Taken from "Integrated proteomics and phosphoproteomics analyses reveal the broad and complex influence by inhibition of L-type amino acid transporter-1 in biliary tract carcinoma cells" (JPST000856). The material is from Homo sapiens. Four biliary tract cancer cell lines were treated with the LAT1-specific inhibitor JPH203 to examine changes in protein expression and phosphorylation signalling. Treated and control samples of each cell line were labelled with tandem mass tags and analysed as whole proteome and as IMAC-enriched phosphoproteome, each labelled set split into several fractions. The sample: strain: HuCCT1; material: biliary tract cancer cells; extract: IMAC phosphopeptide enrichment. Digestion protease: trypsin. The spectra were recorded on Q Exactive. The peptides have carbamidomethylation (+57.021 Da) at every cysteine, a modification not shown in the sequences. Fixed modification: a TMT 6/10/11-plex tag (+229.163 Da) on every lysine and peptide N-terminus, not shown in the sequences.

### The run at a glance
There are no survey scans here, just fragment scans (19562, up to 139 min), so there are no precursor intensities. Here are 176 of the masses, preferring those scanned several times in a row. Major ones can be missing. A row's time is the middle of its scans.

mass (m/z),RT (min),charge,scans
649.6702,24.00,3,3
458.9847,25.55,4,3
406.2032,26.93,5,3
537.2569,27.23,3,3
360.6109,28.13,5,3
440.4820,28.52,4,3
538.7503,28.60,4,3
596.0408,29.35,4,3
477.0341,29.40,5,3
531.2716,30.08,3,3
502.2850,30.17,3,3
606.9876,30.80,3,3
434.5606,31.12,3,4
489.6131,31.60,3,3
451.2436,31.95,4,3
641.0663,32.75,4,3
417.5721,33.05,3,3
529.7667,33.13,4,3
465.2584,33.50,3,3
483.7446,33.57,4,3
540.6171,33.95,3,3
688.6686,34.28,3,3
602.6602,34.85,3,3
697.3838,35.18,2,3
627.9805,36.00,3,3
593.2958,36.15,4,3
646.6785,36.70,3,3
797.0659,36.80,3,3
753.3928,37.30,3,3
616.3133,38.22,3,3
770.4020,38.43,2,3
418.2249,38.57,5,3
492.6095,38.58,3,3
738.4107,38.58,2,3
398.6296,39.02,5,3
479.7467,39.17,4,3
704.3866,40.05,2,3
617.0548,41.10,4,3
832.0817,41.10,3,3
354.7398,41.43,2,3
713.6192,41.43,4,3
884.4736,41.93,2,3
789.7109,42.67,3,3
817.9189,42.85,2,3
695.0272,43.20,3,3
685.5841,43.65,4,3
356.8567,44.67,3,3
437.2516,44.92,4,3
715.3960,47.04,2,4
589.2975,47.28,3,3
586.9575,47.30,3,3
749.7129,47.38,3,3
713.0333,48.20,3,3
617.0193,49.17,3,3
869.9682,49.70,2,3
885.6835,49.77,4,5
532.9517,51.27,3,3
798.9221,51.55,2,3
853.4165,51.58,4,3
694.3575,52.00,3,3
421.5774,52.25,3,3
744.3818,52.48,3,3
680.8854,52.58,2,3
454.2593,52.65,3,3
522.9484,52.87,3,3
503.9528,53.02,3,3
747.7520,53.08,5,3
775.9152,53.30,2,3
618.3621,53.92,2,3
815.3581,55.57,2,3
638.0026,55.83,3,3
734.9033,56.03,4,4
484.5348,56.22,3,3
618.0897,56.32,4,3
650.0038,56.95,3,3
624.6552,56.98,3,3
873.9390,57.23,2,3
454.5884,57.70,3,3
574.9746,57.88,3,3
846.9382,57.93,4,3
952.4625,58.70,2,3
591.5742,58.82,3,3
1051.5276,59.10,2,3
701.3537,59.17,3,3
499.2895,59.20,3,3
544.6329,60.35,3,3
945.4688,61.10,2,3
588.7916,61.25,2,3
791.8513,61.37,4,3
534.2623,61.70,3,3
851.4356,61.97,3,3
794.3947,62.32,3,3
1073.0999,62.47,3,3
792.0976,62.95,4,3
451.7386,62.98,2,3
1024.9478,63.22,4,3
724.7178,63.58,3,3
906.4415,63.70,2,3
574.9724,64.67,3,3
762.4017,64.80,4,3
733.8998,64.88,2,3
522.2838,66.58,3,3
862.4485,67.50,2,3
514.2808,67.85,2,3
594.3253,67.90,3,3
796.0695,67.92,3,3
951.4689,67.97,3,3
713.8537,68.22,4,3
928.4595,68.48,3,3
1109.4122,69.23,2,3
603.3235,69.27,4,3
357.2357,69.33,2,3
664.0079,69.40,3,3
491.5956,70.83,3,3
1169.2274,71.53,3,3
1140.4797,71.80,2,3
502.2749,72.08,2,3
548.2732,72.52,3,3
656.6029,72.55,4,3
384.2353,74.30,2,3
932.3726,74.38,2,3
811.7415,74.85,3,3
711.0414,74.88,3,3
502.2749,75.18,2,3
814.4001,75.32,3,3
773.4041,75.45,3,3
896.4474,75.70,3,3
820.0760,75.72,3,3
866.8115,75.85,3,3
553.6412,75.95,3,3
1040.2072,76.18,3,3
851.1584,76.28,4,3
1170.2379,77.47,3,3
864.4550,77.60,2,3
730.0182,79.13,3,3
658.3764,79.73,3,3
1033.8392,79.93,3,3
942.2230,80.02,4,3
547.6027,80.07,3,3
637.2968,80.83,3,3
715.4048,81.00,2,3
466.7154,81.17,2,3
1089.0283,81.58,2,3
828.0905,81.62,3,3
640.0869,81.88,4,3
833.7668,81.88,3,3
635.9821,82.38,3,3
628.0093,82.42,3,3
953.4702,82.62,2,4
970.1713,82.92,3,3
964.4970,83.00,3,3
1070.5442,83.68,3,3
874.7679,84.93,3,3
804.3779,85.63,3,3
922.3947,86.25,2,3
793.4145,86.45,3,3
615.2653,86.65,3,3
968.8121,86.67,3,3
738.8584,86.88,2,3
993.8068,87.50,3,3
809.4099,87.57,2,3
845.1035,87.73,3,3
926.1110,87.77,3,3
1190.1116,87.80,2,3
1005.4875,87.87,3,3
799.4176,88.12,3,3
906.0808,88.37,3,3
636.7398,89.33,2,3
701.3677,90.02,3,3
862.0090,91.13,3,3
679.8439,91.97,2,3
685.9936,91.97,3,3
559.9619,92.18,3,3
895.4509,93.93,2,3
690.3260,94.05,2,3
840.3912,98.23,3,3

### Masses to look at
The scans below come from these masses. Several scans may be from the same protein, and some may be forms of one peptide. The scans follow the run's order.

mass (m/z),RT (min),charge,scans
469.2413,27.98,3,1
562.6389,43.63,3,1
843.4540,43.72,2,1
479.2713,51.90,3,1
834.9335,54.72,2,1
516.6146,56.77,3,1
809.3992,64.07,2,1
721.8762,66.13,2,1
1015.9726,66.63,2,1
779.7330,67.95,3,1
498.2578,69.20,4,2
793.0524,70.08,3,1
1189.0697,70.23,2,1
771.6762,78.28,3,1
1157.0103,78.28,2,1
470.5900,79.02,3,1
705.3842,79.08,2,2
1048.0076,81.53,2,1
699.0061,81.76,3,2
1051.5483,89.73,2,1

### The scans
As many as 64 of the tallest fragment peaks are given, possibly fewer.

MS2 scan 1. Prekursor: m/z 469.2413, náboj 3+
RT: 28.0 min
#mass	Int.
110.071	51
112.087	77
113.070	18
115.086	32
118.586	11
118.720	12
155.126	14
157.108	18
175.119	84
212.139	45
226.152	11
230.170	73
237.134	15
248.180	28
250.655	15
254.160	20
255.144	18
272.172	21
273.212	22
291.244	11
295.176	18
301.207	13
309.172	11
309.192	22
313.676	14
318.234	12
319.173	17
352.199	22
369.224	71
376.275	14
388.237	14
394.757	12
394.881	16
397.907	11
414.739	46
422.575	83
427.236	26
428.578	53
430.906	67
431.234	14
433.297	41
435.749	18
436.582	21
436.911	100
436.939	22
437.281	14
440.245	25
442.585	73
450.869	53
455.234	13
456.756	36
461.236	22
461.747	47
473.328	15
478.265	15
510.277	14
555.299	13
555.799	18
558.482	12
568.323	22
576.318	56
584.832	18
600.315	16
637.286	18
Proposed peptide: ACRPRS(+79.97)PPR [confident]
From: Histone RNA hairpin-binding protein (SLBP, Q14493)
Fragment matches: 175.119 = y1+; 112.087 = imm R-NH3; 230.170 = intact tag; 369.224 = y3+; 427.236 = b5-NH3++; 273.212 = a1+; 461.236 = b2+; 352.199 = y3-NH3+; 272.172 = y2+; 436.582 = precursor-H3PO4+++; 254.160 = y2-H2O+; 435.749 = b5++; 157.108 = y1-H2O+; 255.144 = y2-NH3+; 600.315 = b3-NH3+; 301.207 = b1+; 309.172 = b3++

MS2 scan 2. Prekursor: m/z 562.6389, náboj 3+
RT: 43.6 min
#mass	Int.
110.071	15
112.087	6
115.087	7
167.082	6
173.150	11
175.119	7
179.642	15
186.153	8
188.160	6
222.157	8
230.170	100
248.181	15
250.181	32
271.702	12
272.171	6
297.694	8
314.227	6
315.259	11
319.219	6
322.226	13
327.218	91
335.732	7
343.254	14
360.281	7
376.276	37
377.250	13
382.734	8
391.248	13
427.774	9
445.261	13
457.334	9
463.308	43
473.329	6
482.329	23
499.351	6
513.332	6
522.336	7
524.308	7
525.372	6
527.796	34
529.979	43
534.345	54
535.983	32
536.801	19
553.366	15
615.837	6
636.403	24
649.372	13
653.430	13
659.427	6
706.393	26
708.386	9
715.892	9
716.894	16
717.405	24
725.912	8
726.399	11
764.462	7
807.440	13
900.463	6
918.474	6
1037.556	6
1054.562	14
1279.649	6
Proposed peptide: IRAT(+79.97)QTGDASK [confident]
From: Filamin-B (FLNB, O75369)
Fragment matches: 230.170 = intact tag; 327.218 = b4-H3PO4++; 534.345 = y3+; 463.308 = y2+; 529.979 = precursor-H3PO4+++; 376.276 = y1+; 527.796 = b8-H3PO4++; 250.181 = b2++; 706.393 = y5+; 482.329 = b2-NH3+; 553.366 = b3-NH3+; 343.254 = b1+; 391.248 = b5-H3PO4++; 807.440 = y6+; 653.430 = b4-H3PO4+; 649.372 = y4+; 315.259 = a1+; 499.351 = b2+; 112.087 = imm R-NH3; 918.474 = y7-NH3+

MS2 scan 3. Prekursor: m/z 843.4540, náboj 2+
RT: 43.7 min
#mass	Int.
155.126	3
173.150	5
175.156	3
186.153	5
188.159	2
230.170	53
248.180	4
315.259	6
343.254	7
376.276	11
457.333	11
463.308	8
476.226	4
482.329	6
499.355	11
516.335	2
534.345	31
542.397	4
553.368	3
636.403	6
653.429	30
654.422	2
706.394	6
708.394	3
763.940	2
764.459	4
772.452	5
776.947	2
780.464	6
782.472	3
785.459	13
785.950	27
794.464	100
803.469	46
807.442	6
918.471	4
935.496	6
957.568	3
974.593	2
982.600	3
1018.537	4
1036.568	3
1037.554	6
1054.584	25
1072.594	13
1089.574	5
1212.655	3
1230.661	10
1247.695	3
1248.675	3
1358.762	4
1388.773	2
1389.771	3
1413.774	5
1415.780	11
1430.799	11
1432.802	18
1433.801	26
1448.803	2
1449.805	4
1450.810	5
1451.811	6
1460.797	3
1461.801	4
The same neutral mass as scan 2, at another charge and at about the same time. The peaks in common include that scan's b1+, b2+, y1+, y2+, y3+, y5+ and y6+.
Proposed peptide: IRAT(+79.97)QTGDASK [confident]
From: Filamin-B (FLNB, O75369)
Fragment matches: 794.464 = precursor-H3PO4++; 230.170 = intact tag; 534.345 = y3+; 653.429 = b4-H3PO4+; 1054.584 = b8-H3PO4+; 376.276 = y1+; 499.355 = b2+; 463.308 = y2+; 343.254 = b1+; 807.442 = y6+; 315.259 = a1+; 482.329 = b2-NH3+; 706.394 = y5+; 935.496 = y7+; 1089.574 = y9-H3PO4+; 918.471 = y7-NH3+; 542.397 = a3+; 1018.537 = y8-H3PO4+; 1212.655 = b10-H3PO4+; 553.368 = b3-NH3+; 516.335 = y3-H2O+

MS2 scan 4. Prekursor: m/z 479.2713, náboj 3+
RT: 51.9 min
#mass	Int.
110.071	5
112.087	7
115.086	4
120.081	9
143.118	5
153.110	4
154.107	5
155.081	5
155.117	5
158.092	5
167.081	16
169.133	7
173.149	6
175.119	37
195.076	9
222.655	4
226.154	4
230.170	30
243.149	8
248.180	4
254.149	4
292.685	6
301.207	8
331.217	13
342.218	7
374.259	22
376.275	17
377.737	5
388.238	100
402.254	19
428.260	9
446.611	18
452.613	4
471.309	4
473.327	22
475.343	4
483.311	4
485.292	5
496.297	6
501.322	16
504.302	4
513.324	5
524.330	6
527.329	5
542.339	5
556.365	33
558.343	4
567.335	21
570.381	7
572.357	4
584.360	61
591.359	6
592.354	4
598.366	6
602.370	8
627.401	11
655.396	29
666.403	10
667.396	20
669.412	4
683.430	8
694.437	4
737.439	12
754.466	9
Proposed peptide: TGPVAVAS(+79.97)LRR [confident]
From: UPF0606 protein KIAA1549L (KIAA1549L, Q6ZVL6)
Fragment matches: 388.238 = b2+; 584.360 = b4+; 175.119 = y1+; 556.365 = a4+; 230.170 = intact tag; 655.396 = b5+; 446.611 = precursor-H3PO4+++; 331.217 = b1+; 627.401 = a5+; 754.466 = b6+; 683.430 = y6-H3PO4+; 342.218 = y6-H3PO4++; 112.087 = imm R-NH3; 292.685 = y5-H3PO4++; 155.081 = internal GP; 377.737 = y7-H3PO4++; 485.292 = b3+; 158.092 = y1-NH3+; 513.324 = y4-H3PO4+; 254.149 = internal GPV; 222.655 = y3++

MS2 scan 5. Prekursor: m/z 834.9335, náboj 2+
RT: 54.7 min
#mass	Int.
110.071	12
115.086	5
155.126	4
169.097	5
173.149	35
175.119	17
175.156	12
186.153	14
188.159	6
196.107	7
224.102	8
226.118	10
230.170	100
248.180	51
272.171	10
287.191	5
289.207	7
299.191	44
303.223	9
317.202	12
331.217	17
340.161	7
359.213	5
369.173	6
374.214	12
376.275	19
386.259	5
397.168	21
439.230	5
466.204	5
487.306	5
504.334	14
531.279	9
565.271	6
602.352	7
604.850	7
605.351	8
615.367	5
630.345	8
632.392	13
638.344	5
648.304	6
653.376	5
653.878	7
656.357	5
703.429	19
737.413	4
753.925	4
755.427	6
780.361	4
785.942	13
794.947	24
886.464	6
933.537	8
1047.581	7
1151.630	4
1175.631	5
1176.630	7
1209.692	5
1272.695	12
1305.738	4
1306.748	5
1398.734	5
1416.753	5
Proposed peptide: S(+79.97)PQNVMAQQK [confident]
From: UPF0606 protein KIAA1549L (KIAA1549L, Q6ZVL6)
Fragment matches: 230.170 = intact tag; 397.168 = b1+; 703.429 = y4+; 376.275 = y1+; 504.334 = y2+; 632.392 = y3+; 785.942 = precursor-H3PO4++; 1272.695 = y9+; 933.537 = y6+; 340.161 = internal PQN; 1047.581 = y7+; 1176.630 = y8+ iso1; 369.173 = a1+; 487.306 = y2-NH3+; 1175.631 = y8+; 439.230 = internal PQNV; 615.367 = y3-NH3+; 638.344 = b4-H3PO4+; 737.413 = b5-H3PO4+

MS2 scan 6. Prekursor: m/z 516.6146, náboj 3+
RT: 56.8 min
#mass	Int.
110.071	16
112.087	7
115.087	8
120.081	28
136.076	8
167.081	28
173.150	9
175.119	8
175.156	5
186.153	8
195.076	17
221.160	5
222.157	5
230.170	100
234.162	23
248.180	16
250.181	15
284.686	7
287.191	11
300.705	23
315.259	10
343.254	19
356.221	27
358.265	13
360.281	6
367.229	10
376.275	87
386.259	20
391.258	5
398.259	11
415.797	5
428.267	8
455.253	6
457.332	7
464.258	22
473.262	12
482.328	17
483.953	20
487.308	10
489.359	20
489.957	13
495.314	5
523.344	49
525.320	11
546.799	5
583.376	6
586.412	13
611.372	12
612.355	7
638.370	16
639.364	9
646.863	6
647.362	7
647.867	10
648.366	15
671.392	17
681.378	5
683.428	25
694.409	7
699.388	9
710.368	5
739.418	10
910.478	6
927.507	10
Proposed peptide: IRET(+79.97)TDFK [confident]
From: Filamin-B (FLNB, O75369)
Fragment matches: 230.170 = intact tag; 376.275 = y1+; 523.344 = y2+; 120.081 = imm F; 356.221 = b4-H3PO4++; 464.258 = b6-H3PO4++; 483.953 = precursor-H3PO4+++; 343.254 = b1+; 482.328 = b2-NH3+; 638.370 = y3+; 250.181 = b2++; 358.265 = y1-H2O+; 611.372 = b3-NH3+; 315.259 = a1+; 739.418 = y4+; 927.507 = b6-H3PO4+; 112.087 = imm R-NH3

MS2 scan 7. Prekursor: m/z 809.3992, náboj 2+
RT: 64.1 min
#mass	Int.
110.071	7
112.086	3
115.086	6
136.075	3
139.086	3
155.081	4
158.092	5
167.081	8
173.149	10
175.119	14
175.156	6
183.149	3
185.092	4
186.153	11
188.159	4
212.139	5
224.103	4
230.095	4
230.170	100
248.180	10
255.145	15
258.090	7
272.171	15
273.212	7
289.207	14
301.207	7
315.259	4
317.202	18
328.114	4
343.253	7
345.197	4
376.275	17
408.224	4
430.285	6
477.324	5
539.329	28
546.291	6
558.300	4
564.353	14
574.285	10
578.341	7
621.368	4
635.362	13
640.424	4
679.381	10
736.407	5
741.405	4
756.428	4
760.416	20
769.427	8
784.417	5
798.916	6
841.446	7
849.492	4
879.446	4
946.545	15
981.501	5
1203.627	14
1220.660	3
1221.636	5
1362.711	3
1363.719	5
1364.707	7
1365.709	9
Proposed peptide: SPCPLGAS(+79.97)PGLPR [probable]
From: Immunoglobulin superfamily DCC subclass member 4 (IGDCC4, Q8TDY8)
Fragment matches: 230.170 = intact tag; 539.329 = y5+; 760.416 = precursor-H3PO4++; 317.202 = b1+; 272.171 = y2+; 255.145 = y2-NH3+; 946.545 = y10-H3PO4+; 175.119 = y1+; 1203.627 = y12-H3PO4+; 289.207 = a1+; 574.285 = b3+; 679.381 = y7-H3PO4+; 841.446 = b6+; 546.291 = a3+; 981.501 = b8-H3PO4+; 784.417 = b5+; 736.407 = y8-H3PO4+; 158.092 = y1-NH3+; 756.428 = a5+; 849.492 = y9-H3PO4+; 112.086 = imm R-NH3

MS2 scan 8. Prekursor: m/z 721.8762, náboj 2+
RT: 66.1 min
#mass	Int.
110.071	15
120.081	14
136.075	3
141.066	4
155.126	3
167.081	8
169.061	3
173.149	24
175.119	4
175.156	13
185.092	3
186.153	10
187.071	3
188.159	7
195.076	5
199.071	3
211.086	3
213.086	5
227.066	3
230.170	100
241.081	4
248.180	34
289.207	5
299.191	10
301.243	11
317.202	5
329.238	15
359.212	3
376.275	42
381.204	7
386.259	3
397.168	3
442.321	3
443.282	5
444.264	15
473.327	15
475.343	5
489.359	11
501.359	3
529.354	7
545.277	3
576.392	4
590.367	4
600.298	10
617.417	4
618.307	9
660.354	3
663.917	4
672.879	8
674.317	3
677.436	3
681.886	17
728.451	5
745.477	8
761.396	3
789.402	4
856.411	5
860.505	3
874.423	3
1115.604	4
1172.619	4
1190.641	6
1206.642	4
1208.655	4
Proposed peptide: S(+79.97)WDQQIK [confident]
From: Histone RNA hairpin-binding protein (SLBP, Q14493)
Fragment matches: 230.170 = intact tag; 376.275 = y1+; 489.359 = y2+; 600.298 = b3-H3PO4+; 745.477 = y4+; 856.411 = b5-H3PO4+; 728.451 = y4-NH3+; 617.417 = y3+; 397.168 = b1+; 860.505 = y5+

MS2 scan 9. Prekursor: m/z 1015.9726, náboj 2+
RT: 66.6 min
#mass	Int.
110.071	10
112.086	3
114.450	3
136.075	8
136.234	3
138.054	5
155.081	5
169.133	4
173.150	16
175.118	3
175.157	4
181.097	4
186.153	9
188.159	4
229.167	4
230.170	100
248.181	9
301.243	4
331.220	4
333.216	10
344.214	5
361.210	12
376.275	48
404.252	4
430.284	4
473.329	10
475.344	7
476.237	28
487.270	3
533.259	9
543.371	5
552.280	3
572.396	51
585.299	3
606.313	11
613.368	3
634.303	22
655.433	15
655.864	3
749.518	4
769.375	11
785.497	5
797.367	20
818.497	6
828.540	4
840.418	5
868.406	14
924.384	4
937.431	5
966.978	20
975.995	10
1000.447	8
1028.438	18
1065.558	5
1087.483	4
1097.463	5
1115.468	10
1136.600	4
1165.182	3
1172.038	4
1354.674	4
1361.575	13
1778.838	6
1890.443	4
Proposed peptide: MDGTYACSYT(+79.97)PVK [confident]
From: Filamin-B (FLNB, O75369)
Fragment matches: 230.170 = intact tag; 572.396 = y3+; 376.275 = y1+; 476.237 = b2+; 634.303 = b4+; 966.978 = precursor-H3PO4++; 797.367 = b5+; 1028.438 = b7+; 655.433 = y4-H3PO4+; 868.406 = b6+; 1361.575 = b10-H3PO4+; 361.210 = b1+; 769.375 = a5+; 606.313 = a4+; 333.216 = a1+; 1115.468 = b8+; 533.259 = b3+; 136.075 = imm Y; 1000.447 = a7+; 475.344 = y2+; 818.497 = y5-H3PO4+; 1065.558 = y7-H3PO4+; 1097.463 = b8-H2O+; 1136.600 = y8-H3PO4+

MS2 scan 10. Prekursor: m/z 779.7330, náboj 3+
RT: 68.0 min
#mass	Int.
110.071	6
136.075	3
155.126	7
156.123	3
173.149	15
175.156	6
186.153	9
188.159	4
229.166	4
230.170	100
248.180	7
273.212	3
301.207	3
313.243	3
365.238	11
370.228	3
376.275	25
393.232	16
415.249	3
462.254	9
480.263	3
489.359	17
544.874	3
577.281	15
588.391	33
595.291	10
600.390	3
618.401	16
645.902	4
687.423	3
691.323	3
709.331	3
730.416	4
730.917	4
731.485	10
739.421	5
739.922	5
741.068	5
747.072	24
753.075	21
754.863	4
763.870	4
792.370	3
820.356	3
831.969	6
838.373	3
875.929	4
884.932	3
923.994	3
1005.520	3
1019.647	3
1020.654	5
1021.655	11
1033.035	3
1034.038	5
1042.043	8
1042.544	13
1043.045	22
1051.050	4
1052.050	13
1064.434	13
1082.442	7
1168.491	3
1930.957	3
Proposed peptide: YS(+79.97)DNEEDSKIELK [possible]; or YSDNEEDS(+79.97)KIELK [possible]
The doubt is over which residue is modified.
From: Lamina-associated polypeptide 2, isoforms beta/gamma (TMPO, P42167)
Fragment matches under the best match: 230.170 = intact tag; 588.391 = y6++; 376.275 = y1+; 747.072 = precursor-H3PO4+++; 489.359 = y2+; 618.401 = y3+; 393.232 = b1+; 577.281 = b3-H3PO4+; 1064.434 = b7-H3PO4+; 365.238 = a1+; 731.485 = y4+; 462.254 = b2-H3PO4+; 831.969 = y10++; 645.902 = y7++; 875.929 = b11-H3PO4++; 754.863 = b9-H3PO4++; 923.994 = y12-H3PO4++; 544.874 = y5++; 691.323 = b4-H3PO4+; 600.390 = y3-H2O+; 687.423 = internal SKIE; 136.075 = imm Y

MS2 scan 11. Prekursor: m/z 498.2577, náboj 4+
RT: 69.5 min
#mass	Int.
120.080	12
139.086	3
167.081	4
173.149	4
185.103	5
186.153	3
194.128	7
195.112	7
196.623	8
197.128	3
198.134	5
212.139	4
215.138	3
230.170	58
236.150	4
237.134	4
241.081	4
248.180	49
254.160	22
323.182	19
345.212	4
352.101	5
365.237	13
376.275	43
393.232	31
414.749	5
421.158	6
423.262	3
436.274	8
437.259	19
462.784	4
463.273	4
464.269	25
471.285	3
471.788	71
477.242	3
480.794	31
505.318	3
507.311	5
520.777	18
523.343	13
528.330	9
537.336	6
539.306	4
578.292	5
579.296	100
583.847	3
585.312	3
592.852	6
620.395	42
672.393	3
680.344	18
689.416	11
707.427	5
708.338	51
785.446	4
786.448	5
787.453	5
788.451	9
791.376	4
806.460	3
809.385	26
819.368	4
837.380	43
Proposed peptide: YADEEIPRS(+79.97)PFK [confident]
From: Filamin-B (FLNB, O75369)
Fragment matches: 579.296 = b3+; 471.788 = y6-H3PO4++; 230.170 = intact tag; 708.338 = b4+; 837.380 = b5+; 376.275 = y1+; 620.395 = y3+; 393.232 = b1+; 809.385 = a5+; 464.269 = b2+; 254.160 = internal PR; 520.777 = y6++; 680.344 = a4+; 523.343 = y2+; 365.237 = a1+; 120.080 = imm F; 689.416 = y4-H3PO4+; 528.330 = y7-H3PO4++; 436.274 = a2+; 592.852 = y8-H3PO4++; 421.158 = internal PRS(+79.97); 819.368 = b5-H2O+; 345.212 = y4-H3PO4++; 423.262 = y5-H3PO4++

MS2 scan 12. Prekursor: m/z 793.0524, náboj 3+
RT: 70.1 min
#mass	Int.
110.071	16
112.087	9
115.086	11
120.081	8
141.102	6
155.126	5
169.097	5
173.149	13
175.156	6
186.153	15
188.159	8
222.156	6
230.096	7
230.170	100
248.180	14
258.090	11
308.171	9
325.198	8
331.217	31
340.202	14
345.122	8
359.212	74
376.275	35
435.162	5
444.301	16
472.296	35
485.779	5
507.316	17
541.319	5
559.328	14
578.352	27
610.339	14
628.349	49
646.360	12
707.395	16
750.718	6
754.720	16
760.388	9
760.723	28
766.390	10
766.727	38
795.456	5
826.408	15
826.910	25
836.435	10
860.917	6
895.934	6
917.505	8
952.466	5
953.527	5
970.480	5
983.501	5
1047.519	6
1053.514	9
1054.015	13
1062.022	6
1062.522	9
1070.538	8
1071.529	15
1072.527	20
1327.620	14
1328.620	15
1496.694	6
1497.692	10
Proposed peptide: EISS(+79.97)PARPCSFEEAMK [likely]; or EISSPARPCS(+79.97)FEEAMK [unlikely]
The doubt is over which residue is modified.
From: Nuclear factor of activated T-cells 5 (NFAT5, O94916)
Fragment matches under the best match: 230.170 = intact tag; 359.212 = b1+; 628.349 = b4-H3PO4+; 376.275 = y1+; 472.296 = b2+; 331.217 = a1+; 578.352 = y3+; 826.910 = y12++ iso1; 507.316 = y2+; 444.301 = a2+; 707.395 = y4+; 826.408 = y12++; 1328.620 = y9+ iso1; 559.328 = b3+; 1327.620 = y9+; 258.090 = internal PC; 836.435 = y5+; 760.388 = precursor-H3PO4+++; 1053.514 = y7-NH3+; 112.087 = imm R-NH3; 325.198 = internal PAR; 345.122 = internal PCS; 120.081 = imm F; 1070.538 = y7+; 230.096 = internal PC-CO; 141.102 = internal PA-CO; 860.917 = y13-H3PO4++; 983.501 = y6+; 169.097 = internal PA; 541.319 = b3-H2O+

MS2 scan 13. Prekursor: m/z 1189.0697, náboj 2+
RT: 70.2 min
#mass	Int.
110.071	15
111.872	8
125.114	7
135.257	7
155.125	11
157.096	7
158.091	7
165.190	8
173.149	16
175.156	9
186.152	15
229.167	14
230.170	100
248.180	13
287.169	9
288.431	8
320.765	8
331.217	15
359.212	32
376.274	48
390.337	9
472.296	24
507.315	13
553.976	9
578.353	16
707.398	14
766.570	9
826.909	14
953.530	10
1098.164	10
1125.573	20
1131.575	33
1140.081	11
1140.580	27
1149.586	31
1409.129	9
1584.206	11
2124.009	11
Proposed peptide: EISS(+79.97)PARPCSFEEAMK [possible]; or EISSPARPCS(+79.97)FEEAMK [unlikely]; or EIS(+79.97)SPARPCSFEEAMK [unlikely]
The doubt is over which residue is modified.
From: Nuclear factor of activated T-cells 5 (NFAT5, O94916)
Fragment matches under the best match: 230.170 = intact tag; 376.274 = y1+; 359.212 = b1+; 1140.580 = precursor-H3PO4++ iso1; 472.296 = b2+; 578.353 = y3+; 331.217 = a1+; 707.398 = y4+; 507.315 = y2+; 1140.081 = precursor-H3PO4++

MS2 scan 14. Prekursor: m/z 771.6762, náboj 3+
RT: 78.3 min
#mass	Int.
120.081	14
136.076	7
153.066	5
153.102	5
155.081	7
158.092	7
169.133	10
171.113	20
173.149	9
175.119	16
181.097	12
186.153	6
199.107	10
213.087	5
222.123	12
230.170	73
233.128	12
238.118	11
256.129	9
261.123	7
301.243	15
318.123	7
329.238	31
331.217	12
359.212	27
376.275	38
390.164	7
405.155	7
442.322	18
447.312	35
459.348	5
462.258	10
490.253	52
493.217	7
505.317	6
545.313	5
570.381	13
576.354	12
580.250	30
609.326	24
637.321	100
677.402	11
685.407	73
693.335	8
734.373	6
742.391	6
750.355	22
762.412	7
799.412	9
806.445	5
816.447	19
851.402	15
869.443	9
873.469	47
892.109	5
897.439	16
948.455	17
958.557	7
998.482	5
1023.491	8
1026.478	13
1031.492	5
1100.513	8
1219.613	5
Proposed peptide: EMFPYEAST(+79.97)PTGISASCR [probable]; or EMFPYEAS(+79.97)TPTGISASCR [unlikely]
The doubt is over which residue is modified.
From: Lamina-associated polypeptide 2, isoforms beta/gamma (TMPO, P42167)
Fragment matches under the best match: 637.321 = b3+; 230.170 = intact tag; 490.253 = b2+; 580.250 = y5+; 359.212 = b1+; 609.326 = a3+; 750.355 = y7+; 171.113 = internal GI; 948.455 = y9+; 175.119 = y1+; 897.439 = b5+; 851.402 = y8+; 120.081 = imm F; 1026.478 = b6+; 233.128 = internal PY-CO; 331.217 = a1+; 181.097 = internal PT-H2O; 238.118 = internal PTG-H2O; 199.107 = internal PT; 462.258 = a2+; 256.129 = internal PTG; 869.443 = a5+; 693.335 = y6+; 405.155 = y3-NH3+; 318.123 = y2-NH3+; 493.217 = y4+; 390.164 = internal PYE; 158.092 = y1-NH3+; 261.123 = internal PY; 136.076 = imm Y; 734.373 = b4+; 998.482 = a6+; 1031.492 = y10-H3PO4+

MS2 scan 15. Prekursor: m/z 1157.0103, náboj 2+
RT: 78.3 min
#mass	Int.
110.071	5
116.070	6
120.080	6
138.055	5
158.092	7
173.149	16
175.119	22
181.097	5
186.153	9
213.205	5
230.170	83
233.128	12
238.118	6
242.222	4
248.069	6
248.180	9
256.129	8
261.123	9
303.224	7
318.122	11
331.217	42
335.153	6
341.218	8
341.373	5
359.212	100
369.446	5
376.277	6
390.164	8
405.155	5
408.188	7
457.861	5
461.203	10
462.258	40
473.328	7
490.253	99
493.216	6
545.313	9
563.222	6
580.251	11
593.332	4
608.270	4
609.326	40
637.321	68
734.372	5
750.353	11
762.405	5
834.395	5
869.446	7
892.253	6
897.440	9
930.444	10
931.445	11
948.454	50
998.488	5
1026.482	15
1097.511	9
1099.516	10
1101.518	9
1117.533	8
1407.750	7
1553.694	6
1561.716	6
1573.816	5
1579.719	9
The same neutral mass as scan 14, in a different charge state and at about the same time. Shared peaks include scan 14's b4+, b5+, b6+, y1+, y4+, y5+, y7+ and y9+.
Proposed peptide: EMFPYEAST(+79.97)PTGISASCR [likely]; or EMFPYEAS(+79.97)TPTGISASCR [unlikely]
The doubt is over which residue is modified.
From: Lamina-associated polypeptide 2, isoforms beta/gamma (TMPO, P42167)
Fragment matches under the best match: 359.212 = b1+; 490.253 = b2+; 230.170 = intact tag; 637.321 = b3+; 948.454 = y9+; 331.217 = a1+; 462.258 = a2+; 609.326 = a3+; 175.119 = y1+; 1026.482 = b6+; 233.128 = internal PY-CO; 931.445 = y9-H2O+ iso1; 750.353 = y7+; 318.122 = y2-NH3+; 580.251 = y5+; 461.203 = internal PYEA; 930.444 = y9-H2O+; 1097.511 = b7+; 897.440 = b5+; 261.123 = internal PY; 390.164 = internal PYE; 256.129 = internal PTG; 158.092 = y1-NH3+; 869.446 = a5+; 563.222 = y5-NH3+; 248.069 = internal SC; 493.216 = y4+; 238.118 = internal PTG-H2O; 120.080 = imm F; 335.153 = y2+; 734.372 = b4+; 405.155 = y3-NH3+; 998.488 = a6+

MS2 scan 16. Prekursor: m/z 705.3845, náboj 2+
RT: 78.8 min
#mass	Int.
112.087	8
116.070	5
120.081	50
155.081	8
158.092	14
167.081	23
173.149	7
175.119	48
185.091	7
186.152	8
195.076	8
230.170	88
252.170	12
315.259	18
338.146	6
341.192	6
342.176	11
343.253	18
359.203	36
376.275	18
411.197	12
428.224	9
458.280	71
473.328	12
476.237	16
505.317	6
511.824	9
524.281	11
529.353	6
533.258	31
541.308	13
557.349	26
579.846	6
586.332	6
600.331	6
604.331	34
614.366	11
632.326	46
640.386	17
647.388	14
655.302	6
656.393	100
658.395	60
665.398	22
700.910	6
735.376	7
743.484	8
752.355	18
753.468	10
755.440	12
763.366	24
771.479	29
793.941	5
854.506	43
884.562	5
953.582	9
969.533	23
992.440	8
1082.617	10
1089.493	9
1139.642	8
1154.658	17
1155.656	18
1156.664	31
Proposed peptide: LDVTILS(+79.97)PSR [confident]
From: Filamin-B (FLNB, O75369)
Fragment matches: 656.393 = precursor-H3PO4++; 230.170 = intact tag; 458.280 = b2+; 658.395 = b4+; 175.119 = y1+; 854.506 = y8-H3PO4+; 359.203 = y3+; 771.479 = b5+; 557.349 = b3+; 167.081 = internal PS-H2O; 969.533 = y9-H3PO4+; 343.253 = b1+; 315.259 = a1+; 640.386 = b4-H2O+; 158.092 = y1-NH3+; 541.308 = y5-H3PO4+; 755.440 = y7-H3PO4+; 342.176 = y3-NH3+; 753.468 = b5-H2O+; 953.582 = b7-H3PO4+; 428.224 = y4-H3PO4+; 112.087 = imm R-NH3; 743.484 = a5+; 185.091 = internal PS; 529.353 = a3+; 341.192 = y3-H2O+; 884.562 = b6+

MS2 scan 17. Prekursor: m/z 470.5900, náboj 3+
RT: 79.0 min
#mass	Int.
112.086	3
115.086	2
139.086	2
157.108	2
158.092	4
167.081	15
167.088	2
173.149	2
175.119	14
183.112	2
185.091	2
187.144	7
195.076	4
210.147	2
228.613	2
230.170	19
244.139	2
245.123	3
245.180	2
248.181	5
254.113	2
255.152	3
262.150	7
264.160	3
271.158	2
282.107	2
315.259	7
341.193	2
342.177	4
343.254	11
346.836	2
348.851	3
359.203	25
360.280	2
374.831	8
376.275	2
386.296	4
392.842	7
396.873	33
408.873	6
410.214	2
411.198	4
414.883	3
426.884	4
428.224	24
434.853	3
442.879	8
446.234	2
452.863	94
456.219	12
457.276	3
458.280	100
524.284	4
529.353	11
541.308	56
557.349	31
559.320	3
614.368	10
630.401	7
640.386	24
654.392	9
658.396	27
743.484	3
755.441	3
The same neutral mass as scan 16, in a different charge state and at about the same time. Recurring here: scan 16's b1+, b2+, b3+, b4+, y1+ and y3+.
Proposed peptide: LDVTILS(+79.97)PSR [confident]
From: Filamin-B (FLNB, O75369)
Fragment matches: 458.280 = b2+; 541.308 = y5-H3PO4+; 557.349 = b3+; 658.396 = b4+; 359.203 = y3+; 428.224 = y4-H3PO4+; 640.386 = b4-H2O+; 230.170 = intact tag; 167.081 = internal PS-H2O; 175.119 = y1+; 343.254 = b1+; 529.353 = a3+; 654.392 = y6-H3PO4+; 315.259 = a1+; 262.150 = y2+; 630.401 = a4+; 158.092 = y1-NH3+; 342.177 = y3-NH3+; 245.123 = y2-NH3+; 755.441 = y7-H3PO4+; 112.086 = imm R-NH3; 271.158 = y5-H3PO4++; 341.193 = y3-H2O+; 244.139 = y2-H2O+; 185.091 = internal PS; 157.108 = y1-H2O+

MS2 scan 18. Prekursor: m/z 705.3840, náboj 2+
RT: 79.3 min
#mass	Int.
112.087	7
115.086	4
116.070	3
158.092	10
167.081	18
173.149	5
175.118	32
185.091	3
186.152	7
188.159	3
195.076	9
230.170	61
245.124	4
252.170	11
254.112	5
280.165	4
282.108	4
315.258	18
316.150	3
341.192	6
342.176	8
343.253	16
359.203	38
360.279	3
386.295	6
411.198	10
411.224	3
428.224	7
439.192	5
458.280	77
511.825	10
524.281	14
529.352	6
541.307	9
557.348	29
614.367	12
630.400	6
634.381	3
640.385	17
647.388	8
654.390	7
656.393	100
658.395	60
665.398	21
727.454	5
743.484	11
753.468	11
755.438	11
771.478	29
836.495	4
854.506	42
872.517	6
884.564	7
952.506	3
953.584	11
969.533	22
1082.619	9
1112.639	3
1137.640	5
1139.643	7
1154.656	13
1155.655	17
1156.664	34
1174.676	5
The same precursor as scan 16. The peaks in common include scan 16's b1+, b2+, b3+, b4+, b5+, b6+, y1+ and y3+.
Proposed peptide: LDVTILS(+79.97)PSR [confident]
From: Filamin-B (FLNB, O75369)
Fragment matches: 656.393 = precursor-H3PO4++; 458.280 = b2+; 230.170 = intact tag; 658.395 = b4+; 854.506 = y8-H3PO4+; 359.203 = y3+; 175.118 = y1+; 771.478 = b5+; 557.348 = b3+; 969.533 = y9-H3PO4+; 167.081 = internal PS-H2O; 315.258 = a1+; 640.385 = b4-H2O+; 343.253 = b1+; 755.438 = y7-H3PO4+; 753.468 = b5-H2O+; 953.584 = b7-H3PO4+; 743.484 = a5+; 158.092 = y1-NH3+; 541.307 = y5-H3PO4+; 342.176 = y3-NH3+; 884.564 = b6+; 428.224 = y4-H3PO4+; 654.390 = y6-H3PO4+; 112.087 = imm R-NH3; 630.400 = a4+; 341.192 = y3-H2O+; 529.352 = a3+; 245.124 = y2-NH3+; 316.150 = internal DVT; 185.091 = internal PS

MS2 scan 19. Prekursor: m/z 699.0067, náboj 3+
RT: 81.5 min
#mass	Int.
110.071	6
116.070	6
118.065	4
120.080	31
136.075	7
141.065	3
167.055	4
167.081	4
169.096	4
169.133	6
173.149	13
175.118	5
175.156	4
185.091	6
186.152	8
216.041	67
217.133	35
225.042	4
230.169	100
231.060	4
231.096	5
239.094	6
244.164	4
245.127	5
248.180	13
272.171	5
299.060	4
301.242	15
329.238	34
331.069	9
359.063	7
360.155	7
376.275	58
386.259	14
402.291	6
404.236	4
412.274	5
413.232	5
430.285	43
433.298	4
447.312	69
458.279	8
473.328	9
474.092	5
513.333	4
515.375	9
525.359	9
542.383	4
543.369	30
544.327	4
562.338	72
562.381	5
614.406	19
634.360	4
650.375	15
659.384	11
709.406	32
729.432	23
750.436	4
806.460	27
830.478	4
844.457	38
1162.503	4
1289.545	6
Proposed peptide: VTIADDYS(+79.97)DPFDAK [possible]; or VTIADDY(+79.97)SDPFDAK [possible]
The doubt is over which residue is modified.
From: SH2 domain-containing adapter protein B (SHB, Q15464)
Fragment matches under the best match: 230.169 = intact tag; 562.338 = y3+; 447.312 = y2+; 376.275 = y1+; 430.285 = b2+; 844.457 = b6+; 217.133 = internal PF-CO; 329.238 = b1+; 709.406 = y4+; 120.080 = imm F; 543.369 = b3+; 806.460 = y5+; 729.432 = b5+; 614.406 = b4+; 301.242 = a1+; 525.359 = b3-H2O+; 331.069 = internal YS(+79.97); 515.375 = a3+; 360.155 = internal DPF; 136.075 = imm Y; 402.291 = a2+; 1289.545 = b9+; 412.274 = b2-H2O+; 245.127 = internal PF; 544.327 = y3-H2O+; 231.060 = internal DD

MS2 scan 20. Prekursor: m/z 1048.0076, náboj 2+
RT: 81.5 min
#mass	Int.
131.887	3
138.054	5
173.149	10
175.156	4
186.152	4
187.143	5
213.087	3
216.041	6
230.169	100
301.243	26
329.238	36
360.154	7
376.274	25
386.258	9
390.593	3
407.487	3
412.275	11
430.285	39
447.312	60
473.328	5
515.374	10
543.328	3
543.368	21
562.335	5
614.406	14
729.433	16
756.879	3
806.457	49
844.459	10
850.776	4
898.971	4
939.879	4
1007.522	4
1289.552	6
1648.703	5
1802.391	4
Proposed peptide: VTIADDYS(+79.97)DPFDAK [likely]; or VTIADDY(+79.97)SDPFDAK [unlikely]
The doubt is over which residue is modified.
From: SH2 domain-containing adapter protein B (SHB, Q15464)
Fragment matches under the best match: 230.169 = intact tag; 447.312 = y2+; 806.457 = y5+; 430.285 = b2+; 329.238 = b1+; 301.243 = a1+; 376.274 = y1+; 543.368 = b3+; 729.433 = b5+; 614.406 = b4+; 412.275 = b2-H2O+; 844.459 = b6+; 515.374 = a3+; 360.154 = internal DPF; 1289.552 = b9+; 562.335 = y3+; 1648.703 = b12+; 1007.522 = b7+; 213.087 = internal DP

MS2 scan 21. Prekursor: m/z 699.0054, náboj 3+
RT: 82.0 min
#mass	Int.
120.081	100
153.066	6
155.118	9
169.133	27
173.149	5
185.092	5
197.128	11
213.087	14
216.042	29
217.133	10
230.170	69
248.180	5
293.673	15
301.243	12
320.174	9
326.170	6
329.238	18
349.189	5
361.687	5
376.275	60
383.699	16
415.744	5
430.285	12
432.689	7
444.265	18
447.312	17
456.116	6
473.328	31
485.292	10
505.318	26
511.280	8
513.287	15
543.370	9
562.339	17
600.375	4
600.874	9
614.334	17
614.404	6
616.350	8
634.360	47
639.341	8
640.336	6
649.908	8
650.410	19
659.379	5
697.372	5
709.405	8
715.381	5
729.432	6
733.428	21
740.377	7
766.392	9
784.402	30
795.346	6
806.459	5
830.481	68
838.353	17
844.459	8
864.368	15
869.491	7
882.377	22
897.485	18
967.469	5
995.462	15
Proposed peptide: VTIADDY(+79.97)SDPFDAK [possible]; or VTIADDYS(+79.97)DPFDAK [unlikely]
The doubt is over which residue is modified.
From: SH2 domain-containing adapter protein B (SHB, Q15464)
Fragment matches under the best match: 120.081 = imm F; 230.170 = intact tag; 376.275 = y1+; 216.042 = imm Y(ph); 329.238 = b1+; 447.312 = y2+; 562.339 = y3+; 430.285 = b2+; 301.243 = a1+; 543.370 = b3+; 709.405 = y4+; 844.459 = b6+; 729.432 = b5+; 614.404 = b4+; 806.459 = y5+

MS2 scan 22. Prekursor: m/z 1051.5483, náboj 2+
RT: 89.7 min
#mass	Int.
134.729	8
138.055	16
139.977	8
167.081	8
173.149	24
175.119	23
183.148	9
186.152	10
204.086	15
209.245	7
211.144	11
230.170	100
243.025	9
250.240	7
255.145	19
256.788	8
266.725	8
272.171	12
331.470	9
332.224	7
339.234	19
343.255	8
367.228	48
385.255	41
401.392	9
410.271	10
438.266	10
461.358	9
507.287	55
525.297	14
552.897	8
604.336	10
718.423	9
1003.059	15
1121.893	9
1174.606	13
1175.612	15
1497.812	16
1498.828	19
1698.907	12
Proposed peptide: HAS(+79.97)PILPITEFSDIPR [confident]
From: Lamina-associated polypeptide 2, isoforms beta/gamma (TMPO, P42167)
Fragment matches: 230.170 = intact tag; 507.287 = b3-H3PO4+; 367.228 = b1+; 385.255 = y3+; 175.119 = y1+; 339.234 = a1+; 255.145 = y2-NH3+; 1175.612 = y10+ iso1; 1174.606 = y10+; 272.171 = y2+; 211.144 = internal PI; 604.336 = b4-H3PO4+; 410.271 = a2+; 438.266 = b2+; 183.148 = internal PI-CO

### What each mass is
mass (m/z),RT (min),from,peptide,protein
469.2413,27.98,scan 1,ACRPRS(+79.97)PPR,SLBP
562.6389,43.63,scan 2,IRAT(+79.97)QTGDASK,FLNB
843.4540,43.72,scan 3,IRAT(+79.97)QTGDASK,FLNB
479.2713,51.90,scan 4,TGPVAVAS(+79.97)LRR,KIAA1549L
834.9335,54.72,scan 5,S(+79.97)PQNVMAQQK,KIAA1549L
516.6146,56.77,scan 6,IRET(+79.97)TDFK,FLNB
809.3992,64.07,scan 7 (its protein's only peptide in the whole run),SPCPLGAS(+79.97)PGLPR,IGDCC4 (rests on one peptide)
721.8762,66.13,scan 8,S(+79.97)WDQQIK,SLBP
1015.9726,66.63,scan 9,MDGTYACSYT(+79.97)PVK,FLNB
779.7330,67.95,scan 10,YS(+79.97)DNEEDSKIELK (site uncertain),TMPO
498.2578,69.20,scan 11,YADEEIPRS(+79.97)PFK,FLNB
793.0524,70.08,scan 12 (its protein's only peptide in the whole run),EISS(+79.97)PARPCSFEEAMK (site uncertain),NFAT5 (rests on one peptide)
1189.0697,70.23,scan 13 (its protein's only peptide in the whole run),EISS(+79.97)PARPCSFEEAMK (site uncertain),NFAT5 (rests on one peptide)
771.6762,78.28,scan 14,EMFPYEAST(+79.97)PTGISASCR (site uncertain),TMPO
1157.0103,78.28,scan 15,EMFPYEAST(+79.97)PTGISASCR (site uncertain),TMPO
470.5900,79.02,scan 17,LDVTILS(+79.97)PSR,FLNB
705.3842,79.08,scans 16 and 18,LDVTILS(+79.97)PSR,FLNB
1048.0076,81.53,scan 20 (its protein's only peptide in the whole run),VTIADDYS(+79.97)DPFDAK (site uncertain),SHB (rests on one peptide)
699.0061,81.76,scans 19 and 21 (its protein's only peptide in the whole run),VTIADDY(+79.97)SDPFDAK (site uncertain),SHB (rests on one peptide)
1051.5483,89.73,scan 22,HAS(+79.97)PILPITEFSDIPR,TMPO

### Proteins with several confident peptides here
- Scans 1 and 8: 2 peptides of Histone RNA hairpin-binding protein (SLBP, Q14493). These scans cover residues 2-10 and 182-188 of its 270 residues.
- Scans 2, 3, 6, 9, 11, 16, 17 and 18: 5 peptides of Filamin-B (FLNB, O75369). These scans cover residues 469-476, 700-712, 977-986, 1497-1508 and 1606-1616 of its 2602 residues.
- Scans 4 and 5: 2 peptides of UPF0606 protein KIAA1549L (KIAA1549L, Q6ZVL6). These scans cover residues 1310-1319 and 1646-1656 of its 1849 residues.
- Scans 10, 14, 15 and 22: 3 peptides of Lamina-associated polypeptide 2, isoforms beta/gamma (TMPO, P42167). These scans cover residues 183-195, 304-319 and 347-364 of its 454 residues.